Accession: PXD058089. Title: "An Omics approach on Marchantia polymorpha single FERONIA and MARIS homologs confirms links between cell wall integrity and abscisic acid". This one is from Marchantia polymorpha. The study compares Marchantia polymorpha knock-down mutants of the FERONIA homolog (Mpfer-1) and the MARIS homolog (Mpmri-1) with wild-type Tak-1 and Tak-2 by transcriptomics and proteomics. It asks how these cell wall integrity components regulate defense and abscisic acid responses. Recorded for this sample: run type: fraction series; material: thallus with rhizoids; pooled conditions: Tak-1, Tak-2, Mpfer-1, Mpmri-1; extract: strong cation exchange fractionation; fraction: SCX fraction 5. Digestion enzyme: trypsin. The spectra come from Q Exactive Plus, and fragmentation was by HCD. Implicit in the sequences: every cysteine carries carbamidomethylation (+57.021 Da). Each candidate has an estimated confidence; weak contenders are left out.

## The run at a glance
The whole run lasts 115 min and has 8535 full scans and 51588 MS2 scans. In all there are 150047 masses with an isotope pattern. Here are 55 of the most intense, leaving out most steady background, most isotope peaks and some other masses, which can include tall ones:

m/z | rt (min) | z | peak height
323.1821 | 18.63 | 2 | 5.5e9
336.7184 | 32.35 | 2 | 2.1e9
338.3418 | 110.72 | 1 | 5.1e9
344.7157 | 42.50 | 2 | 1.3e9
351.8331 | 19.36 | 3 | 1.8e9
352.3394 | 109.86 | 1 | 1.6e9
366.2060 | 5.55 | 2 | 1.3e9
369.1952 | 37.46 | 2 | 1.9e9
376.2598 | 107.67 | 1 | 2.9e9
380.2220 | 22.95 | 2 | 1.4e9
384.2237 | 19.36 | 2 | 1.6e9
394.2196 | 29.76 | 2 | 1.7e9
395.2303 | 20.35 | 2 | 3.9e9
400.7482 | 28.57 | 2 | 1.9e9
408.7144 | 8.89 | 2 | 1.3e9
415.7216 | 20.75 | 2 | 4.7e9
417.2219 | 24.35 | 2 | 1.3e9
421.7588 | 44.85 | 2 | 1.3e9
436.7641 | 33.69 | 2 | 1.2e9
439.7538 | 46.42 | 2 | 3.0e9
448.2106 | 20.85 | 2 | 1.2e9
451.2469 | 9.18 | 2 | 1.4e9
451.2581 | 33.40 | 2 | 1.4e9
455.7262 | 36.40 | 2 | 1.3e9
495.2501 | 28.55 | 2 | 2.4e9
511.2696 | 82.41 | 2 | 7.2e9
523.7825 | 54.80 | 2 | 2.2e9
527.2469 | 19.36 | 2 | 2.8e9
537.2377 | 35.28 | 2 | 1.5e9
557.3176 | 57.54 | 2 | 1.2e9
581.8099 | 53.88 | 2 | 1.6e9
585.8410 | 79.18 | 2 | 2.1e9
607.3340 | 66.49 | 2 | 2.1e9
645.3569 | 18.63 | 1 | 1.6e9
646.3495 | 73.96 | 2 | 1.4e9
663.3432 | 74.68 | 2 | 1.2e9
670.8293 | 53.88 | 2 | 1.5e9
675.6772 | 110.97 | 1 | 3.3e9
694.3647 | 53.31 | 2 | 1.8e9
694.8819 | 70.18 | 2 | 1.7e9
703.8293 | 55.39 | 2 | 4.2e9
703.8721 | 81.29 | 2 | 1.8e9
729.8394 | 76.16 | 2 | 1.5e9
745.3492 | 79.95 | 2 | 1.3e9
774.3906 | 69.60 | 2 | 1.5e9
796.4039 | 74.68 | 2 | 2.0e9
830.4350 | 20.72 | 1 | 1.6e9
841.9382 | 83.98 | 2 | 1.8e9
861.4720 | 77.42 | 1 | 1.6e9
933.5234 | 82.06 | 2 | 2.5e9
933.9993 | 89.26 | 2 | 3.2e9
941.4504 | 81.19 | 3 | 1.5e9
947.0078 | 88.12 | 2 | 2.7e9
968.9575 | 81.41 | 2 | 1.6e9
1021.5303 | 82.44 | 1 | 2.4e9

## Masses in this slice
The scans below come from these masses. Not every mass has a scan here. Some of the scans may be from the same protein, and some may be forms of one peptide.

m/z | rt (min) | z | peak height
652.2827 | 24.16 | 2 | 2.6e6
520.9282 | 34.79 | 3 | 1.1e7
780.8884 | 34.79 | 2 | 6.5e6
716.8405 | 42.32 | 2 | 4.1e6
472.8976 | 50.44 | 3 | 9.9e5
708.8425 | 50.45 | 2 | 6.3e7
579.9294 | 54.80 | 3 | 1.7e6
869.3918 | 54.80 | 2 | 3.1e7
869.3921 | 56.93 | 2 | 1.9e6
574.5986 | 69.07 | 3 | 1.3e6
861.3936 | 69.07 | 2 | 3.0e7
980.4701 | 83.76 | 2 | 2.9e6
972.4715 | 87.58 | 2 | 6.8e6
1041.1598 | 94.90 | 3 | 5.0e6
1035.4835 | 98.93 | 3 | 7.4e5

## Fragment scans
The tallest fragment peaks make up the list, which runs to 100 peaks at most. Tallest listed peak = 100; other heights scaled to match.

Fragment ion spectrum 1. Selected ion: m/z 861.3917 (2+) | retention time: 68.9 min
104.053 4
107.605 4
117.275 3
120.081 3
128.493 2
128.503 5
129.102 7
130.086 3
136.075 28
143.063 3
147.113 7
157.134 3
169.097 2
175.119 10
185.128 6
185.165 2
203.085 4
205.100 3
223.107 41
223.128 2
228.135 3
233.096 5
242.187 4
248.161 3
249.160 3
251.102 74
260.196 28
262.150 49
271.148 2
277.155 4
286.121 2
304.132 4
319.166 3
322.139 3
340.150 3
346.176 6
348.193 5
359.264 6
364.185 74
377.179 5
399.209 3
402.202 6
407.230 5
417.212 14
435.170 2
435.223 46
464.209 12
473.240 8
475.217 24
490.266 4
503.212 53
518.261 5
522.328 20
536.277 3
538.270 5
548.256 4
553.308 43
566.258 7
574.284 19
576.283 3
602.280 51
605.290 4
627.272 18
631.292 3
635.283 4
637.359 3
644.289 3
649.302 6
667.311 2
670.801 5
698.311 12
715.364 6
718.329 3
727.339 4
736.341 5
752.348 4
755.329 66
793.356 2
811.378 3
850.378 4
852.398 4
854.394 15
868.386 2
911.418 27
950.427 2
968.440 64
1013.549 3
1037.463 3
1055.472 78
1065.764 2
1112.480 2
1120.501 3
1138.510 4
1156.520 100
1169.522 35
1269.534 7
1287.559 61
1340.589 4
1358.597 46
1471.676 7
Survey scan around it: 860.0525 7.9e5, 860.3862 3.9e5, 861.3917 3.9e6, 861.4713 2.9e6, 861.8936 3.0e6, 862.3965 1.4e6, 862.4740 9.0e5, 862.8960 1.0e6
Rank 1: SYLAMTSGGVGAYSDSR - firm, 99%
Source protein: Aminotransferase class I/classII large domain-containing protein (AXG93_4689s1670, A0A176WKI5)
Interpreted peaks: 175.119 y_1; 262.150 y_2; 377.179 y_3; 464.209 y_4; 627.272 y_5; 698.311 y_6; 755.329 y_7; 854.394 y_8; 911.418 y_9; 968.440 y_10; 1055.472 y_11; 1156.520 y_12; 1287.559 y_13; 644.289 y_13²⁺; 1358.597 y_14; 1471.676 y_15; 736.341 y_15²⁺; 251.102 b_2; 364.185 b_3; 435.223 b_4; 566.258 b_5; 667.311 b_6; 868.386 b_9; 950.427 y_10-H2O; 1037.463 y_11-H2O; 1138.510 y_12-H2O; 635.283 y_13-H2O²⁺; 1340.589 y_14-H2O; 670.801 y_14-H2O²⁺; 727.339 y_15-H2O²⁺; 346.176 b_3-H2O; 417.212 b_4-H2O; 548.256 b_5-H2O; 649.302 b_6-H2O; 793.356 b_8-H2O; 850.378 b_9-H2O; 223.107 a_2; 407.230 a_4; 538.270 a_5; 157.134 internal LA-CO; 185.128 internal LA; 203.085 internal AM; 205.100 internal MT-CO; 228.135 internal VGA; 233.096 internal MT; 249.160 internal YL-CO; 277.155 internal YL; 286.121 internal AMT-H2O; 304.132 internal AMT; 322.139 internal AYS; 348.193 internal YLA; 104.053 M immonium; 136.075 Y immonium

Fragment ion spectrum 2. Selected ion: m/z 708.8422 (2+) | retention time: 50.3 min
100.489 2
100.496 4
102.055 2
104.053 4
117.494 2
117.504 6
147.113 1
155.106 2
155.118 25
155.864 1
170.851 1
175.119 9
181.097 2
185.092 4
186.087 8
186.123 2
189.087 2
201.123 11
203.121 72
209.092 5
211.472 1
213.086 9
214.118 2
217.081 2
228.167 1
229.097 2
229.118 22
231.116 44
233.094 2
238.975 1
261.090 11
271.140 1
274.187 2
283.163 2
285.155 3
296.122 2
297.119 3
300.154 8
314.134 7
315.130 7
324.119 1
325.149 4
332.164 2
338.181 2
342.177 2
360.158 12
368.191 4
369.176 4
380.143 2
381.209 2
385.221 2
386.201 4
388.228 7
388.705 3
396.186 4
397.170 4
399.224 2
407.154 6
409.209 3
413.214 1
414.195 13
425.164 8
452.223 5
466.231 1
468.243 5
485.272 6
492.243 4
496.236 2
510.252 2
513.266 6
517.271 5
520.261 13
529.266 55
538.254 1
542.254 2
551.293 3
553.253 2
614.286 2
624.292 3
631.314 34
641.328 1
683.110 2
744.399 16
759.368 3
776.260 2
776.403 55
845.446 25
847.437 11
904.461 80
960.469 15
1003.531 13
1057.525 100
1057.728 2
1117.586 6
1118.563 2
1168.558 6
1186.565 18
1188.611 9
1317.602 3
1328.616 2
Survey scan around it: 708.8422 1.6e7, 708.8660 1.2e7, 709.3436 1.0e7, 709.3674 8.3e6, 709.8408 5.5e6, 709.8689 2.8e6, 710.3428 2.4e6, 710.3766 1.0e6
Rank 1: VMEPDTINENVR - firm, 99%
Source protein: Aminotransferase class I/classII large domain-containing protein (AXG93_4689s1670, A0A176WKI5)
Interpreted peaks: 175.119 y_1; 274.187 y_2; 388.228 y_3; 517.271 y_4; 631.314 y_5; 744.399 y_6; 845.446 y_7; 960.469 y_8; 1057.525 y_9; 529.266 y_9²⁺; 1186.565 y_10; 1317.602 y_11; 231.116 b_2; 360.158 b_3; 614.286 y_5-NH3; 520.261 y_9-H2O²⁺; 1168.558 y_10-H2O; 203.121 a_2; 332.164 a_3; 185.092 internal PD-CO; 186.123 internal NV-CO; 189.087 internal DT-CO; 213.086 internal PD; 214.118 internal NV; 217.081 internal DT; 233.094 internal ME-CO; 261.090 internal ME; 296.122 internal PDT-H2O; 314.134 internal PDT; 102.055 E immonium; 104.053 M immonium
Another precursor seems to contribute: VEANVGAPQVNYR (2+), giving 229.118 b_2; 300.154 b_3; 338.181 y_2; 414.195 b_4; 452.223 y_3; 513.266 b_5; 551.293 y_4; 641.328 b_7; 776.403 y_6; 847.437 y_7; 904.461 y_8; 1003.531 y_9; 1188.611 y_11

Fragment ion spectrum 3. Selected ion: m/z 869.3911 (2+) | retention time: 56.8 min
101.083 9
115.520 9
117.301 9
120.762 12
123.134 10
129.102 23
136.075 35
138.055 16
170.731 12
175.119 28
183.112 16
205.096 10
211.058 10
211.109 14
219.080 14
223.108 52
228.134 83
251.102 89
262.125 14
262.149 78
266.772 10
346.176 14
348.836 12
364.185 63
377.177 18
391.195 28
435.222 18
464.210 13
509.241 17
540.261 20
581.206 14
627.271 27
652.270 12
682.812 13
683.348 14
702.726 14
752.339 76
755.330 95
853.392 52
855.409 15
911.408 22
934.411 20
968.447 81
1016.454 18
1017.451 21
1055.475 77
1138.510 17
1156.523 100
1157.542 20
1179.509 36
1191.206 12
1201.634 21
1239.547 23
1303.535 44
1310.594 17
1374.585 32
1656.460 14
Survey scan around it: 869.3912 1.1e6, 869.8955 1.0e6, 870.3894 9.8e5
Compared with scan 1, the neutral mass is about 16.00 Da heavier. Recurring here: that scan's y_3, y_4, y_5, y_7, y_9, y_10, y_11 and y_12. Shifted by that mass: that scan's y_13 to 1303.535, y_14 to 1374.585.
Rank 1: SYLAM(ox)TSGGVGAYSDSR - firm, 99%
Source protein: Aminotransferase class I/classII large domain-containing protein (AXG93_4689s1670, A0A176WKI5)
Interpreted peaks: 175.119 y_1; 262.149 y_2; 377.177 y_3; 464.210 y_4; 627.271 y_5; 755.330 y_7; 911.408 y_9; 968.447 y_10; 1055.475 y_11; 1156.523 y_12; 1303.535 y_13; 1374.585 y_14; 251.102 b_2; 364.185 b_3; 435.222 b_4; 1138.510 y_12-H2O; 1310.594 y_14-CH4SO; 346.176 b_3-H2O; 752.339 b_7-H2O; 223.108 a_2; 219.080 internal AM(ox); 228.134 internal VGA; 391.195 internal VGAY; 136.075 Y immonium

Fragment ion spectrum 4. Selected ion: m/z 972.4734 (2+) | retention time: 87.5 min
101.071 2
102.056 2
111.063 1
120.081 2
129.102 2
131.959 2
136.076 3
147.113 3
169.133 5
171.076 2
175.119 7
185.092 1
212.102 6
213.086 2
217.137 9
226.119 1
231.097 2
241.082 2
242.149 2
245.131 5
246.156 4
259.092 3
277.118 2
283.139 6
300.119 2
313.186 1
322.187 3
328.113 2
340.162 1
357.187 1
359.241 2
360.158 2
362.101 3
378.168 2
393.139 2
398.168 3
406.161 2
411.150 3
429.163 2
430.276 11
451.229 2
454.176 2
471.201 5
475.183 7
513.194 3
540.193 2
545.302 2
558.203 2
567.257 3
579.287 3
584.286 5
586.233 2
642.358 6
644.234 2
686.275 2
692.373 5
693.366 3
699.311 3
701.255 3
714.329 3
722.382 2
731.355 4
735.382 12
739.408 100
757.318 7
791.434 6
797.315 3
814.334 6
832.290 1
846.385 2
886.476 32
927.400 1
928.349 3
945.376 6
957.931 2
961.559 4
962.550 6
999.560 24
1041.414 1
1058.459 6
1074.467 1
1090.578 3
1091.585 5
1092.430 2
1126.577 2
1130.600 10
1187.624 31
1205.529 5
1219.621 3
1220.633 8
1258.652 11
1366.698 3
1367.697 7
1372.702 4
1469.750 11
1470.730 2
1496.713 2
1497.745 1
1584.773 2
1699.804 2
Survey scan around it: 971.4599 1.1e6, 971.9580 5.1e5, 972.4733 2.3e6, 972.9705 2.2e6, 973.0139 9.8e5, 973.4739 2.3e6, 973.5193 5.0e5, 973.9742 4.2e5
Rank 1: LMDDPNAGMLFPPDAIAR - firm, 99%
Source protein: Aminotransferase class I/classII large domain-containing protein (AXG93_4689s1670, A0A176WKI5)
Interpreted peaks: 175.119 y_1; 246.156 y_2; 359.241 y_3; 430.276 y_4; 545.302 y_5; 642.358 y_6; 739.408 y_7; 886.476 y_8; 999.560 y_9; 1130.600 y_10; 1187.624 y_11; 1258.652 y_12; 1372.702 y_13; 1469.750 y_14; 735.382 y_14²⁺; 1584.773 y_15; 1699.804 y_16; 245.131 b_2; 360.158 b_3; 475.183 b_4; 686.275 b_6; 757.318 b_7; 814.334 b_8; 945.376 b_9; 1058.459 b_10; 1205.529 b_11; 722.382 y_7-NH3; 797.315 b_8-NH3; 928.349 b_9-NH3; 217.137 a_2; 185.092 internal DP-CO; 212.102 internal PN; 213.086 internal DP; 283.139 internal PNA; 328.113 internal DDP; 340.162 internal PNAG; 362.101 internal MDD; 398.168 internal DPNA; 471.201 internal PNAGM; 584.286 internal PNAGML; 120.081 F immonium

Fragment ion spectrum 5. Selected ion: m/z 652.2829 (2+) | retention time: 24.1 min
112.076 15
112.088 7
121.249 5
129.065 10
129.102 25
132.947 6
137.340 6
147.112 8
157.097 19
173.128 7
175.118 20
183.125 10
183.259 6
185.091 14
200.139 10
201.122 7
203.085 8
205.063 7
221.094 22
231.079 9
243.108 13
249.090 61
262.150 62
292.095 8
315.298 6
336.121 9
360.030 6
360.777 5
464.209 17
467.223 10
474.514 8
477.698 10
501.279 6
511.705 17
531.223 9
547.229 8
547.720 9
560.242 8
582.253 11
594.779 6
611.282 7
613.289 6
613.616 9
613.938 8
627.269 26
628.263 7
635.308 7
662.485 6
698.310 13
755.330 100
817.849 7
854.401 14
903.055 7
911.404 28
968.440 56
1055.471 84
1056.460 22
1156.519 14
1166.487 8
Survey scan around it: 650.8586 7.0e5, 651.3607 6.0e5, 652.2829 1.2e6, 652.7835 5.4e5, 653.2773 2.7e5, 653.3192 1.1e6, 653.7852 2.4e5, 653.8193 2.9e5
Compared with scan 3, the neutral mass is about 434.22 Da lighter. Recurring here: that scan's y_1, y_2, y_4, y_5, y_7, y_10, y_11 and y_12.
Rank 1: M(ox)TSGGVGAYSDSR - firm, 99%
Source protein: Aminotransferase class I/classII large domain-containing protein (AXG93_4689s1670, A0A176WKI5)
Interpreted peaks: 175.118 y_1; 262.150 y_2; 464.209 y_4; 627.269 y_5; 698.310 y_6; 755.330 y_7; 854.401 y_8; 968.440 y_10; 1055.471 y_11; 1156.519 y_12; 249.090 b_2; 336.121 b_3; 185.091 b_2-CH4SO; 231.079 b_2-H2O; 531.223 b_6-H2O; 613.289 b_8-CH4SO; 221.094 a_2; 129.065 internal GA; 129.102 internal GV-CO; 157.097 internal GV; 112.088 R-NH3 immonium

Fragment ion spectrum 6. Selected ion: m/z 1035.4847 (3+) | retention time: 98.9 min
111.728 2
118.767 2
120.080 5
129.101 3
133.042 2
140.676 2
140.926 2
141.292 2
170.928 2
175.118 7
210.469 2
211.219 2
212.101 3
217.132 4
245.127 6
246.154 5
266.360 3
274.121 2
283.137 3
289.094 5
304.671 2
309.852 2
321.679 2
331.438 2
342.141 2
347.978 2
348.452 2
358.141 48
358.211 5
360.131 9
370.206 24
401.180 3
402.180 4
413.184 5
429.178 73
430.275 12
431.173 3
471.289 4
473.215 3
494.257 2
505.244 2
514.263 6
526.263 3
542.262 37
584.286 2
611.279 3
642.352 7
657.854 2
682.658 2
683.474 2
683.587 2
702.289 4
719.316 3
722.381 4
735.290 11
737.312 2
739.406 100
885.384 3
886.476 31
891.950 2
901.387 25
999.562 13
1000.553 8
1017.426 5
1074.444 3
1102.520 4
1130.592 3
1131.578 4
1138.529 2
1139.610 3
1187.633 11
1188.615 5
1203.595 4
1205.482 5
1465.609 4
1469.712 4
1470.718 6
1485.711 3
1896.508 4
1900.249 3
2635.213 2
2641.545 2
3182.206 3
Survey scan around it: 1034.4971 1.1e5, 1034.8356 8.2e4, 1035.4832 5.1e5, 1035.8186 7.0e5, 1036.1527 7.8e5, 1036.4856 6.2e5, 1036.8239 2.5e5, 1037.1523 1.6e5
Relative to scan 4, this peptide measures about 1160.50 Da heavier. The peaks in common include scan 4's y_1, y_2, y_4, y_6, y_7, y_8, y_9 and y_10.
Rank 1: (pyro)-QVM(ox)ALCQAPFLM(ox)DDPNAGMLFPPDAIAR - good, 95%
Source protein: Aminotransferase class I/classII large domain-containing protein (AXG93_4689s1670, A0A176WKI5)
Interpreted peaks: 175.118 y_1; 246.154 y_2; 430.275 y_4; 642.352 y_6; 321.679 y_6²⁺; 739.406 y_7; 370.206 y_7²⁺; 886.476 y_8; 999.562 y_9; 1130.592 y_10; 1102.520 y_20²⁺; 358.141 b_3; 429.178 b_4; 542.262 b_5; 702.289 b_6; 901.387 b_8; 722.381 y_7-NH3; 401.180 a_4; 514.263 a_5; 212.101 internal PN; 217.132 internal PF-CO; 245.127 internal PF; 274.121 internal LC; 283.137 internal PNA; 289.094 internal CQ; 358.211 internal PFL; 360.131 internal CQA; 402.180 internal LCQ; 473.215 internal ALCQ; 494.257 internal PPDAI; 505.244 internal PFLM(ox); 584.286 internal PNAGML; 120.080 F immonium; 133.042 C(cam) immonium

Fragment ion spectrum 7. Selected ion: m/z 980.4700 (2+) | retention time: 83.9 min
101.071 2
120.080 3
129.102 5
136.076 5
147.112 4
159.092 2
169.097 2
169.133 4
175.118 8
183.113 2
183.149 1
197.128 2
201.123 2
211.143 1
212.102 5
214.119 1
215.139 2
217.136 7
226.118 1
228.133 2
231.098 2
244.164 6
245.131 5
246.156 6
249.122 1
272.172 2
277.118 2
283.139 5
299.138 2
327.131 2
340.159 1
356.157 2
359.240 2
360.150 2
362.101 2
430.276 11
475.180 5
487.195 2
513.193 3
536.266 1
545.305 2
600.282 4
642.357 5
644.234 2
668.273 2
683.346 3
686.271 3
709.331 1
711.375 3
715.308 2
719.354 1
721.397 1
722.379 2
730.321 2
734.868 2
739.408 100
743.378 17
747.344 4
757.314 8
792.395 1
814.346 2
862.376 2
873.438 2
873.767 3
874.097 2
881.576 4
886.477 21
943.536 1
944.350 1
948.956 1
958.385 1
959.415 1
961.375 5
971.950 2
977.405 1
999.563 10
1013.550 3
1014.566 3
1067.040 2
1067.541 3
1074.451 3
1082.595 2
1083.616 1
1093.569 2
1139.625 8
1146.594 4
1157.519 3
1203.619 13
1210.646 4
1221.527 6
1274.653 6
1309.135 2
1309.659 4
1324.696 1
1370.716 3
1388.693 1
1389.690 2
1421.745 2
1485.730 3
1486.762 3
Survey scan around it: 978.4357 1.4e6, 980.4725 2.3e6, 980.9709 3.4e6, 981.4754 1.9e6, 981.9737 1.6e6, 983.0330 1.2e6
Against scan 4, this peptide measures about 15.99 Da heavier. Recurring here: that scan's y_2, y_3, y_4, y_5, y_6, y_7, y_8 and y_9. Shifted by that mass: scan 4's b_9 to 961.375, b_10 to 1074.451, b_11 to 1221.527, y_10 to 1146.594, y_11 to 1203.619.
Rank 1: LMDDPNAGM(ox)LFPPDAIAR - firm, 99%
Source protein: Aminotransferase class I/classII large domain-containing protein (AXG93_4689s1670, A0A176WKI5)
Interpreted peaks: 175.118 y_1; 246.156 y_2; 359.240 y_3; 430.276 y_4; 545.305 y_5; 642.357 y_6; 739.408 y_7; 886.477 y_8; 999.563 y_9; 1146.594 y_10; 1203.619 y_11; 1274.653 y_12; 1388.693 y_13; 1485.730 y_14; 743.378 y_14²⁺; 245.131 b_2; 475.180 b_4; 686.271 b_6; 757.314 b_7; 814.346 b_8; 961.375 b_9; 1074.451 b_10; 1221.527 b_11; 721.397 y_7-H2O; 722.379 y_7-NH3; 1082.595 y_10-CH4SO; 1139.625 y_11-CH4SO; 1324.696 y_13-CH4SO; 1421.745 y_14-CH4SO; 711.375 y_14-CH4SO²⁺; 734.868 y_14-NH3²⁺; 668.273 b_6-H2O; 944.350 b_9-NH3; 217.136 a_2; 971.950 p-NH3²⁺; 212.102 internal PN; 283.139 internal PNA; 327.131 internal DPN; 340.159 internal PNAG; 362.101 internal MDD; 487.195 internal PNAGM(ox); 600.282 internal PNAGM(ox)L; 120.080 F immonium; 1389.690 y_13 iso1

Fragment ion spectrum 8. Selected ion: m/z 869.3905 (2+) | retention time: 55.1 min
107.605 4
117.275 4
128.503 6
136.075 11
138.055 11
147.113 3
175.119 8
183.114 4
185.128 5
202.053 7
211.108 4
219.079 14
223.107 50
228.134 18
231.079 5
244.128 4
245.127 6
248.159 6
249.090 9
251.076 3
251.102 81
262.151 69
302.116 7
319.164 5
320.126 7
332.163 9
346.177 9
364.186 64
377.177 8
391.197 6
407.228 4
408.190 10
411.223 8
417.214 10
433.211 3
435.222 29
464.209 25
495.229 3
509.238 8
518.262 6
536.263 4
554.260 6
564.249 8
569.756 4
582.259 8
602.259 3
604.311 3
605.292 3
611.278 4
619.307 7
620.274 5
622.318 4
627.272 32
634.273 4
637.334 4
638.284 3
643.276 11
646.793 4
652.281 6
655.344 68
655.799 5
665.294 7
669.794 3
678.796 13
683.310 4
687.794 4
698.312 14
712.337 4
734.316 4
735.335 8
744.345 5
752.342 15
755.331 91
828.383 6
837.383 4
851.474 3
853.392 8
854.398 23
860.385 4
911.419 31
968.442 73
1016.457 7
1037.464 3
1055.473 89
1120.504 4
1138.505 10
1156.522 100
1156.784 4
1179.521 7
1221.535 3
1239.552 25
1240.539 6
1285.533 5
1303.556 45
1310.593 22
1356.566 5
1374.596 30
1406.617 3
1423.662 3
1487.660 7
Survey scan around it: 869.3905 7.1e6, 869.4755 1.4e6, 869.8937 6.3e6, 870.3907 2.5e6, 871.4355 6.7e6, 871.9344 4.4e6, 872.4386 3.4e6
Same precursor as scan 3, but 2 min earlier. Recurring here: that scan's y_5, y_7, y_9, y_10, y_11, y_12, y_13 and y_14.
Rank 1: SYLAM(ox)TSGGVGAYSDSR - firm, 99%
Source protein: Aminotransferase class I/classII large domain-containing protein (AXG93_4689s1670, A0A176WKI5)
Interpreted peaks: 175.119 y_1; 262.151 y_2; 377.177 y_3; 464.209 y_4; 627.272 y_5; 698.312 y_6; 755.331 y_7; 854.398 y_8; 911.419 y_9; 968.442 y_10; 1055.473 y_11; 1156.522 y_12; 1303.556 y_13; 652.281 y_13²⁺; 1374.596 y_14; 687.794 y_14²⁺; 744.345 y_15²⁺; 251.102 b_2; 364.186 b_3; 435.222 b_4; 582.259 b_5; 683.310 b_6; 245.127 y_2-NH3; 1037.464 y_11-H2O; 1138.505 y_12-H2O; 569.756 y_12-H2O²⁺; 1239.552 y_13-CH4SO; 643.276 y_13-H2O²⁺; 1310.593 y_14-CH4SO; 655.799 y_14-CH4SO²⁺; 678.796 y_14-H2O²⁺; 735.335 y_15-H2O²⁺; 346.177 b_3-H2O; 417.214 b_4-H2O; 518.262 b_5-CH4SO; 564.249 b_5-H2O; 619.307 b_6-CH4SO; 665.294 b_6-H2O; 223.107 a_2; 407.228 a_4; 554.260 a_5; 860.385 p-H2O²⁺; 185.128 internal LA; 219.079 internal AM(ox); 228.134 internal VGA; 231.079 internal M(ox)T-H2O; 249.090 internal M(ox)T; 302.116 internal AM(ox)T-H2O; 320.126 internal AM(ox)T; 332.163 internal LAM(ox); 391.197 internal VGAY; 433.211 internal LAM(ox)T; 495.229 internal YLAM(ox); 136.075 Y immonium

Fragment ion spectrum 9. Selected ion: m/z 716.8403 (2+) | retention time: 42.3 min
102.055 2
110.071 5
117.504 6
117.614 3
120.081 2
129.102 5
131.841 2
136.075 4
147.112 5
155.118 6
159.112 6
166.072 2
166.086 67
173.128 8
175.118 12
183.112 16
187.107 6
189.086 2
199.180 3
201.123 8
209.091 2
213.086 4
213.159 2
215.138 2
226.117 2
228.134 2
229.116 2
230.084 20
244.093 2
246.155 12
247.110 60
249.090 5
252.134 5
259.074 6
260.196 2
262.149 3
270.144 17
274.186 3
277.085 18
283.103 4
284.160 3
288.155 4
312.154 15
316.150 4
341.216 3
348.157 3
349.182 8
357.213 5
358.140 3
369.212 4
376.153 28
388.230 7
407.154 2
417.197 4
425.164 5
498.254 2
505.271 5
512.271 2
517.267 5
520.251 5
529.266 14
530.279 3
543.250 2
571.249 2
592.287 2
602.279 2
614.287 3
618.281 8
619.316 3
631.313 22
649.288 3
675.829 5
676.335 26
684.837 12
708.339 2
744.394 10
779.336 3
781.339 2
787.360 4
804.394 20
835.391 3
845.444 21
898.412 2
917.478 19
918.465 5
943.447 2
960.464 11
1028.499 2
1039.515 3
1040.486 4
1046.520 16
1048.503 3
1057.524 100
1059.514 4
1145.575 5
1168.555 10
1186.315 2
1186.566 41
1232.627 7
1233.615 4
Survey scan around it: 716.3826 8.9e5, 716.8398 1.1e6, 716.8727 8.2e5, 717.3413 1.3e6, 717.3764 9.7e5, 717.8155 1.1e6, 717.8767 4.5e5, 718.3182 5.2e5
Relative to scan 2, the neutral mass is about 16.00 Da heavier. Recurring here: that scan's y_4, y_5, y_6, y_7, y_8, y_9, y_9²⁺ and y_10. Moved by the same mass: that scan's b_2 to 247.110, b_3 to 376.153.
Rank 1: VM(ox)EPDTINENVR - firm, 99%
Source protein: Aminotransferase class I/classII large domain-containing protein (AXG93_4689s1670, A0A176WKI5)
Interpreted peaks: 175.118 y_1; 274.186 y_2; 388.230 y_3; 517.267 y_4; 631.313 y_5; 744.394 y_6; 845.444 y_7; 960.464 y_8; 1057.524 y_9; 529.266 y_9²⁺; 1186.566 y_10; 247.110 b_2; 376.153 b_3; 614.287 y_5-NH3; 943.447 y_8-NH3; 1039.515 y_9-H2O; 1168.555 y_10-H2O; 183.112 b_2-CH4SO; 312.154 b_3-CH4SO; 358.140 b_3-H2O; 348.157 a_3; 684.837 p-CH4SO²⁺; 213.086 internal PD; 215.138 internal TI; 228.134 internal IN; 244.093 internal NE; 249.090 internal M(ox)E-CO; 259.074 internal M(ox)E-H2O; 277.085 internal M(ox)E; 102.055 E immonium

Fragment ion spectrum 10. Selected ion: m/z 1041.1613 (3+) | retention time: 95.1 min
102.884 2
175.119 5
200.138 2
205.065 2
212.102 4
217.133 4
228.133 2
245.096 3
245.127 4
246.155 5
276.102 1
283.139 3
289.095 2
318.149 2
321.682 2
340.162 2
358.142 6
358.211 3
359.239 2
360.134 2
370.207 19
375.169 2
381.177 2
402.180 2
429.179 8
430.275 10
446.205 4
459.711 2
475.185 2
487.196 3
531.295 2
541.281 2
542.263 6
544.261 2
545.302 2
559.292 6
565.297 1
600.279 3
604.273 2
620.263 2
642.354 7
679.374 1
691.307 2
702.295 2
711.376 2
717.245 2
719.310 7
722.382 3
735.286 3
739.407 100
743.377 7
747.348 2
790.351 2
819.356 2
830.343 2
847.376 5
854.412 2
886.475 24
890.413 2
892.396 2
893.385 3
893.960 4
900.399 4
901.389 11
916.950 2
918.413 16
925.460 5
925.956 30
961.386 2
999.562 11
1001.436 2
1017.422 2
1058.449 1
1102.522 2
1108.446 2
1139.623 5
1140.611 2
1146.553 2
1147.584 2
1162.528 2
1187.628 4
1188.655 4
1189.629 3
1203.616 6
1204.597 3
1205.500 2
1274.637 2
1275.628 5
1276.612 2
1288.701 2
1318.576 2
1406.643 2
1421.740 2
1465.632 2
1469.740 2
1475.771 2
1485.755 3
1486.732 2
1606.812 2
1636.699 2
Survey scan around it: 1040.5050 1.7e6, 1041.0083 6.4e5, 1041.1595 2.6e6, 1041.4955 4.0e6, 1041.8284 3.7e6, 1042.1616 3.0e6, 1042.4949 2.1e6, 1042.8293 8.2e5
Relative to scan 6, the neutral mass is about 17.03 Da heavier. The peaks in common include that scan's y_4, y_6, y_6²⁺, y_7, y_7²⁺, y_8, y_9 and y_20²⁺. Shifted by that mass: scan 6's b_3 to 375.169, b_4 to 446.205, b_5 to 559.292, b_8 to 918.413.
Rank 1: QVM(ox)ALCQAPFLMDDPNAGM(ox)LFPPDAIAR - firm, 99%
Source protein: Aminotransferase class I/classII large domain-containing protein (AXG93_4689s1670, A0A176WKI5)
Interpreted peaks: 175.119 y_1; 246.155 y_2; 359.239 y_3; 430.275 y_4; 545.302 y_5; 642.354 y_6; 321.682 y_6²⁺; 739.407 y_7; 370.207 y_7²⁺; 886.475 y_8; 999.562 y_9; 1203.616 y_11; 1485.755 y_14; 743.377 y_14²⁺; 1102.522 y_20²⁺; 228.133 b_2; 375.169 b_3; 446.205 b_4; 559.292 b_5; 847.376 b_7; 918.413 b_8; 1162.528 b_10; 1275.628 b_11; 1406.643 b_12; 1636.699 b_14; 722.382 y_7-NH3; 1139.623 y_11-CH4SO; 1421.740 y_14-CH4SO; 711.376 y_14-CH4SO²⁺; 358.142 b_3-NH3; 429.179 b_4-NH3; 541.281 b_5-H2O; 542.263 b_5-NH3; 702.295 b_6-NH3; 830.343 b_7-NH3; 854.412 b_8-CH4SO; 900.399 b_8-H2O; 901.389 b_8-NH3; 200.138 a_2; 531.295 a_5; 890.413 a_8; 205.065 internal GM(ox); 212.102 internal PN; 217.133 internal PF-CO; 245.127 internal PF; 276.102 internal AGM(ox); 283.139 internal PNA; 289.095 internal CQ; 318.149 internal VM(ox)A; 340.162 internal PNAG; 358.211 internal PFL; 360.134 internal CQA; 381.177 internal PPDA; 402.180 internal LCQ; 475.185 internal LMDD; 487.196 internal PNAGM(ox); 565.297 internal PPDAIA; 600.279 internal PNAGM(ox)L; 604.273 internal PFLMD

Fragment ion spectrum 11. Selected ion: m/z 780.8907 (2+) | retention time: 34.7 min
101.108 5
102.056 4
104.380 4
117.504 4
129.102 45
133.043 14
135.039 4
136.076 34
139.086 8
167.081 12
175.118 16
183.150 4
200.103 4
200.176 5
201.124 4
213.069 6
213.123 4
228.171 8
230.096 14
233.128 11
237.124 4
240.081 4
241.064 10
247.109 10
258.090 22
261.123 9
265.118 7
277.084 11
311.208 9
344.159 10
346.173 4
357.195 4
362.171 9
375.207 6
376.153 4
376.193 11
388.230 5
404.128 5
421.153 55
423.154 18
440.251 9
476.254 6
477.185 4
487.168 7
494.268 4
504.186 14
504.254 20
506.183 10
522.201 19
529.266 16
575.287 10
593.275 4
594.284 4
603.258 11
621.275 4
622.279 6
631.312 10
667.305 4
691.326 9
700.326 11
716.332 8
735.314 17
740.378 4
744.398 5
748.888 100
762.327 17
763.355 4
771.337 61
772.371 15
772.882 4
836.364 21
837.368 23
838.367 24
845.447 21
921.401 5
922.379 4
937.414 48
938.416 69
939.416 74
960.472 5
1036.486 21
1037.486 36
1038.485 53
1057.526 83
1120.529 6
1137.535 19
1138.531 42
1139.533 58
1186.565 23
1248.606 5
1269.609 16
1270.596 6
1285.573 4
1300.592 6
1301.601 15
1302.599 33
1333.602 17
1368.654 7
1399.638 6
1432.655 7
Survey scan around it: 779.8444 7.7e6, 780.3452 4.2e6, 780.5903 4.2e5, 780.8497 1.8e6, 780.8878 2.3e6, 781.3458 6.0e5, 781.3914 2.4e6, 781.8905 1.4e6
Compared with scan 9, this peptide measures about 128.10 Da heavier. Recurring here: scan 9's y_3, y_5, y_6, y_7, y_8, y_9, y_9²⁺ and y_10. Moved by the same mass: scan 9's b_2 to 375.207 (b_3 here), b_3 to 504.254 (b_4 here).
Rank 1: KVM(ox)EPDTINENVR - firm, 99%
Source protein: Aminotransferase class I/classII large domain-containing protein (AXG93_4689s1670, A0A176WKI5)
Interpreted peaks: 175.118 y_1; 388.230 y_3; 631.312 y_5; 744.398 y_6; 845.447 y_7; 960.472 y_8; 1057.526 y_9; 529.266 y_9²⁺; 1186.565 y_10; 1333.602 y_11; 667.305 y_11²⁺; 1432.655 y_12; 228.171 b_2; 375.207 b_3; 504.254 b_4; 716.332 b_6; 1269.609 y_11-CH4SO; 311.208 b_3-CH4SO; 357.195 b_3-H2O; 440.251 b_4-CH4SO; 1368.654 b_12-H2O; 101.108 a_1; 200.176 a_2; 476.254 a_4; 748.888 p-CH4SO²⁺; 772.371 p-NH3²⁺; 102.056 E immonium
Another precursor seems to contribute: CPYTVTTCAQSNR (2+), giving 258.090 b_2; 376.193 y_3; 421.153 b_3; 522.201 b_4; 575.287 y_5; 735.314 y_6; 836.364 y_7; 937.414 y_8; 1036.486 y_9; 1137.535 y_10; 1300.592 y_11

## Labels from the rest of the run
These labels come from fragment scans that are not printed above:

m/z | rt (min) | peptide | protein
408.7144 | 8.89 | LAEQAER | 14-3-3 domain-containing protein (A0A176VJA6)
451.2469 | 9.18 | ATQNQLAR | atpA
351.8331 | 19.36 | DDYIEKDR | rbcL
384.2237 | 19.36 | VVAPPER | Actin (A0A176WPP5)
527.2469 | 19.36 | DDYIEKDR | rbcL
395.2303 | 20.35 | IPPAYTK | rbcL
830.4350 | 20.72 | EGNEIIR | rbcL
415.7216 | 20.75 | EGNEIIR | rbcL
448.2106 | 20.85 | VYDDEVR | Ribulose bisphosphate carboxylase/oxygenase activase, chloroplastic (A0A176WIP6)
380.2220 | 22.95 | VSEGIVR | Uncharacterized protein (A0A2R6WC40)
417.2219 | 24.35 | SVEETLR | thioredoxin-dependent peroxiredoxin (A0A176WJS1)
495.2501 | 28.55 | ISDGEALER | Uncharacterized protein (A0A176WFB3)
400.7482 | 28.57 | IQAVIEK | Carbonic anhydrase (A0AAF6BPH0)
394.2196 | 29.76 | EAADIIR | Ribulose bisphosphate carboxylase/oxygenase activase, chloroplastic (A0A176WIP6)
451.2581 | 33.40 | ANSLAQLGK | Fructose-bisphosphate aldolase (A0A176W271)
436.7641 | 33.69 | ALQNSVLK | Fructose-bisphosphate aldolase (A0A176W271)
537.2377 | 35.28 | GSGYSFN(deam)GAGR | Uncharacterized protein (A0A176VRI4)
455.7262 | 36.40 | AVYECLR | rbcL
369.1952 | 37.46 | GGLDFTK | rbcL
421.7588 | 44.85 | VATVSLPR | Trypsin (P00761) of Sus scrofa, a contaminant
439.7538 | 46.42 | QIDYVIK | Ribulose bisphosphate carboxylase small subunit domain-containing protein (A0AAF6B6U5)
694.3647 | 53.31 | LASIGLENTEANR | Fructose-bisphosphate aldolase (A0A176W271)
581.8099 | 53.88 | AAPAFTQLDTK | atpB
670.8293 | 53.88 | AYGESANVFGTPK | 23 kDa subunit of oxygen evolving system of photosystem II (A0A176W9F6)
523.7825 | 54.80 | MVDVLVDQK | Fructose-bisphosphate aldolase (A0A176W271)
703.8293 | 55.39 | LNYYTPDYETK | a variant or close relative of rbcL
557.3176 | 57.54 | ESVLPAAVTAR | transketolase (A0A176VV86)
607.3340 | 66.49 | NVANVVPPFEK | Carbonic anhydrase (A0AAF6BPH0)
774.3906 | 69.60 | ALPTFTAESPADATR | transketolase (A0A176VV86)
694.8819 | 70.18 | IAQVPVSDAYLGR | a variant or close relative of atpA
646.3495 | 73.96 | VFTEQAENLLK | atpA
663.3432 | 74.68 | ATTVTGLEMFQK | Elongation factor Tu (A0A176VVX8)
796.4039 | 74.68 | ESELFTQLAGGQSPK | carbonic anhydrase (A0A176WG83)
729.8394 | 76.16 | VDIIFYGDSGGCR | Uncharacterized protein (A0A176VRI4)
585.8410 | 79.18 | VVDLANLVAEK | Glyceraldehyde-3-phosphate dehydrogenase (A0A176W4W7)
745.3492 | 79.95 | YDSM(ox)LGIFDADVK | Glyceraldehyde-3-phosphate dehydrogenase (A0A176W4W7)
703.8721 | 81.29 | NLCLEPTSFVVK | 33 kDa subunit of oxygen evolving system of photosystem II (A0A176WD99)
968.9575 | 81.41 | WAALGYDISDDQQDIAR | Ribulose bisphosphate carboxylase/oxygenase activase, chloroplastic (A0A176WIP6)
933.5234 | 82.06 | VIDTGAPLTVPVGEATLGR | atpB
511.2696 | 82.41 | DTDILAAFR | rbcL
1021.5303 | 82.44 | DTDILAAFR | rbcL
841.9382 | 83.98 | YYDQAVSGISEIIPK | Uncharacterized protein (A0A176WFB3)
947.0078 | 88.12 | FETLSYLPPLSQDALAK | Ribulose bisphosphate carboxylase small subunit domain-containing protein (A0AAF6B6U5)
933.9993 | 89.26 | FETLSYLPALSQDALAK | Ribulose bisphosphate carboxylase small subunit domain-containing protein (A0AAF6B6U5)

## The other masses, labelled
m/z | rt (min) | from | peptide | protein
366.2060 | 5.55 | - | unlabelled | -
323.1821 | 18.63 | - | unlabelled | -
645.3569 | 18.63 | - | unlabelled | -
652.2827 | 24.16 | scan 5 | M(ox)TSGGVGAYSDSR | Aminotransferase class I/classII large domain-containing protein (A0A176WKI5)
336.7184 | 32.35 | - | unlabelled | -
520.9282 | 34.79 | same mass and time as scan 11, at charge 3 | KVM(ox)EPDTINENVR | Aminotransferase class I/classII large domain-containing protein (A0A176WKI5)
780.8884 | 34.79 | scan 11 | KVM(ox)EPDTINENVR | Aminotransferase class I/classII large domain-containing protein (A0A176WKI5)
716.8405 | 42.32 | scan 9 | VM(ox)EPDTINENVR | Aminotransferase class I/classII large domain-containing protein (A0A176WKI5)
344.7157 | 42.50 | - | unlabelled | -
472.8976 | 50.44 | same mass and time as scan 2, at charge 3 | VMEPDTINENVR | Aminotransferase class I/classII large domain-containing protein (A0A176WKI5)
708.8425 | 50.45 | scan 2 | VMEPDTINENVR | Aminotransferase class I/classII large domain-containing protein (A0A176WKI5)
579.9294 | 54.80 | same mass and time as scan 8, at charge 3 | SYLAM(ox)TSGGVGAYSDSR | Aminotransferase class I/classII large domain-containing protein (A0A176WKI5)
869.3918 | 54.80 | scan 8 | SYLAM(ox)TSGGVGAYSDSR | Aminotransferase class I/classII large domain-containing protein (A0A176WKI5)
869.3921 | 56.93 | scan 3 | SYLAM(ox)TSGGVGAYSDSR | Aminotransferase class I/classII large domain-containing protein (A0A176WKI5)
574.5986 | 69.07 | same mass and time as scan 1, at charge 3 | SYLAMTSGGVGAYSDSR | Aminotransferase class I/classII large domain-containing protein (A0A176WKI5)
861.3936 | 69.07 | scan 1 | SYLAMTSGGVGAYSDSR | Aminotransferase class I/classII large domain-containing protein (A0A176WKI5)
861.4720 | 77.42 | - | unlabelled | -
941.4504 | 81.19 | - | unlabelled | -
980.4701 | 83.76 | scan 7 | LMDDPNAGM(ox)LFPPDAIAR | Aminotransferase class I/classII large domain-containing protein (A0A176WKI5)
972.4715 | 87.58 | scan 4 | LMDDPNAGMLFPPDAIAR | Aminotransferase class I/classII large domain-containing protein (A0A176WKI5)
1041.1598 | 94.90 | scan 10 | QVM(ox)ALCQAPFLMDDPNAGM(ox)LFPPDAIAR | Aminotransferase class I/classII large domain-containing protein (A0A176WKI5)
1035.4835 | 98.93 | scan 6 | (pyro)-QVM(ox)ALCQAPFLM(ox)DDPNAGMLFPPDAIAR | Aminotransferase class I/classII large domain-containing protein (A0A176WKI5)
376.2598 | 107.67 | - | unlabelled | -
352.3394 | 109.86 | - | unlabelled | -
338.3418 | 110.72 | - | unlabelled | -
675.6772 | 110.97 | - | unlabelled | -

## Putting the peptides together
- Scans 1, 2, 3, 4, 5, 6, 7, 8, 9, 10 and 11: 6 peptides of Aminotransferase class I/classII large domain-containing protein (AXG93_4689s1670, A0A176WKI5). These scans cover residues 5-17, 62-89 and 92-108 of its 481 residues.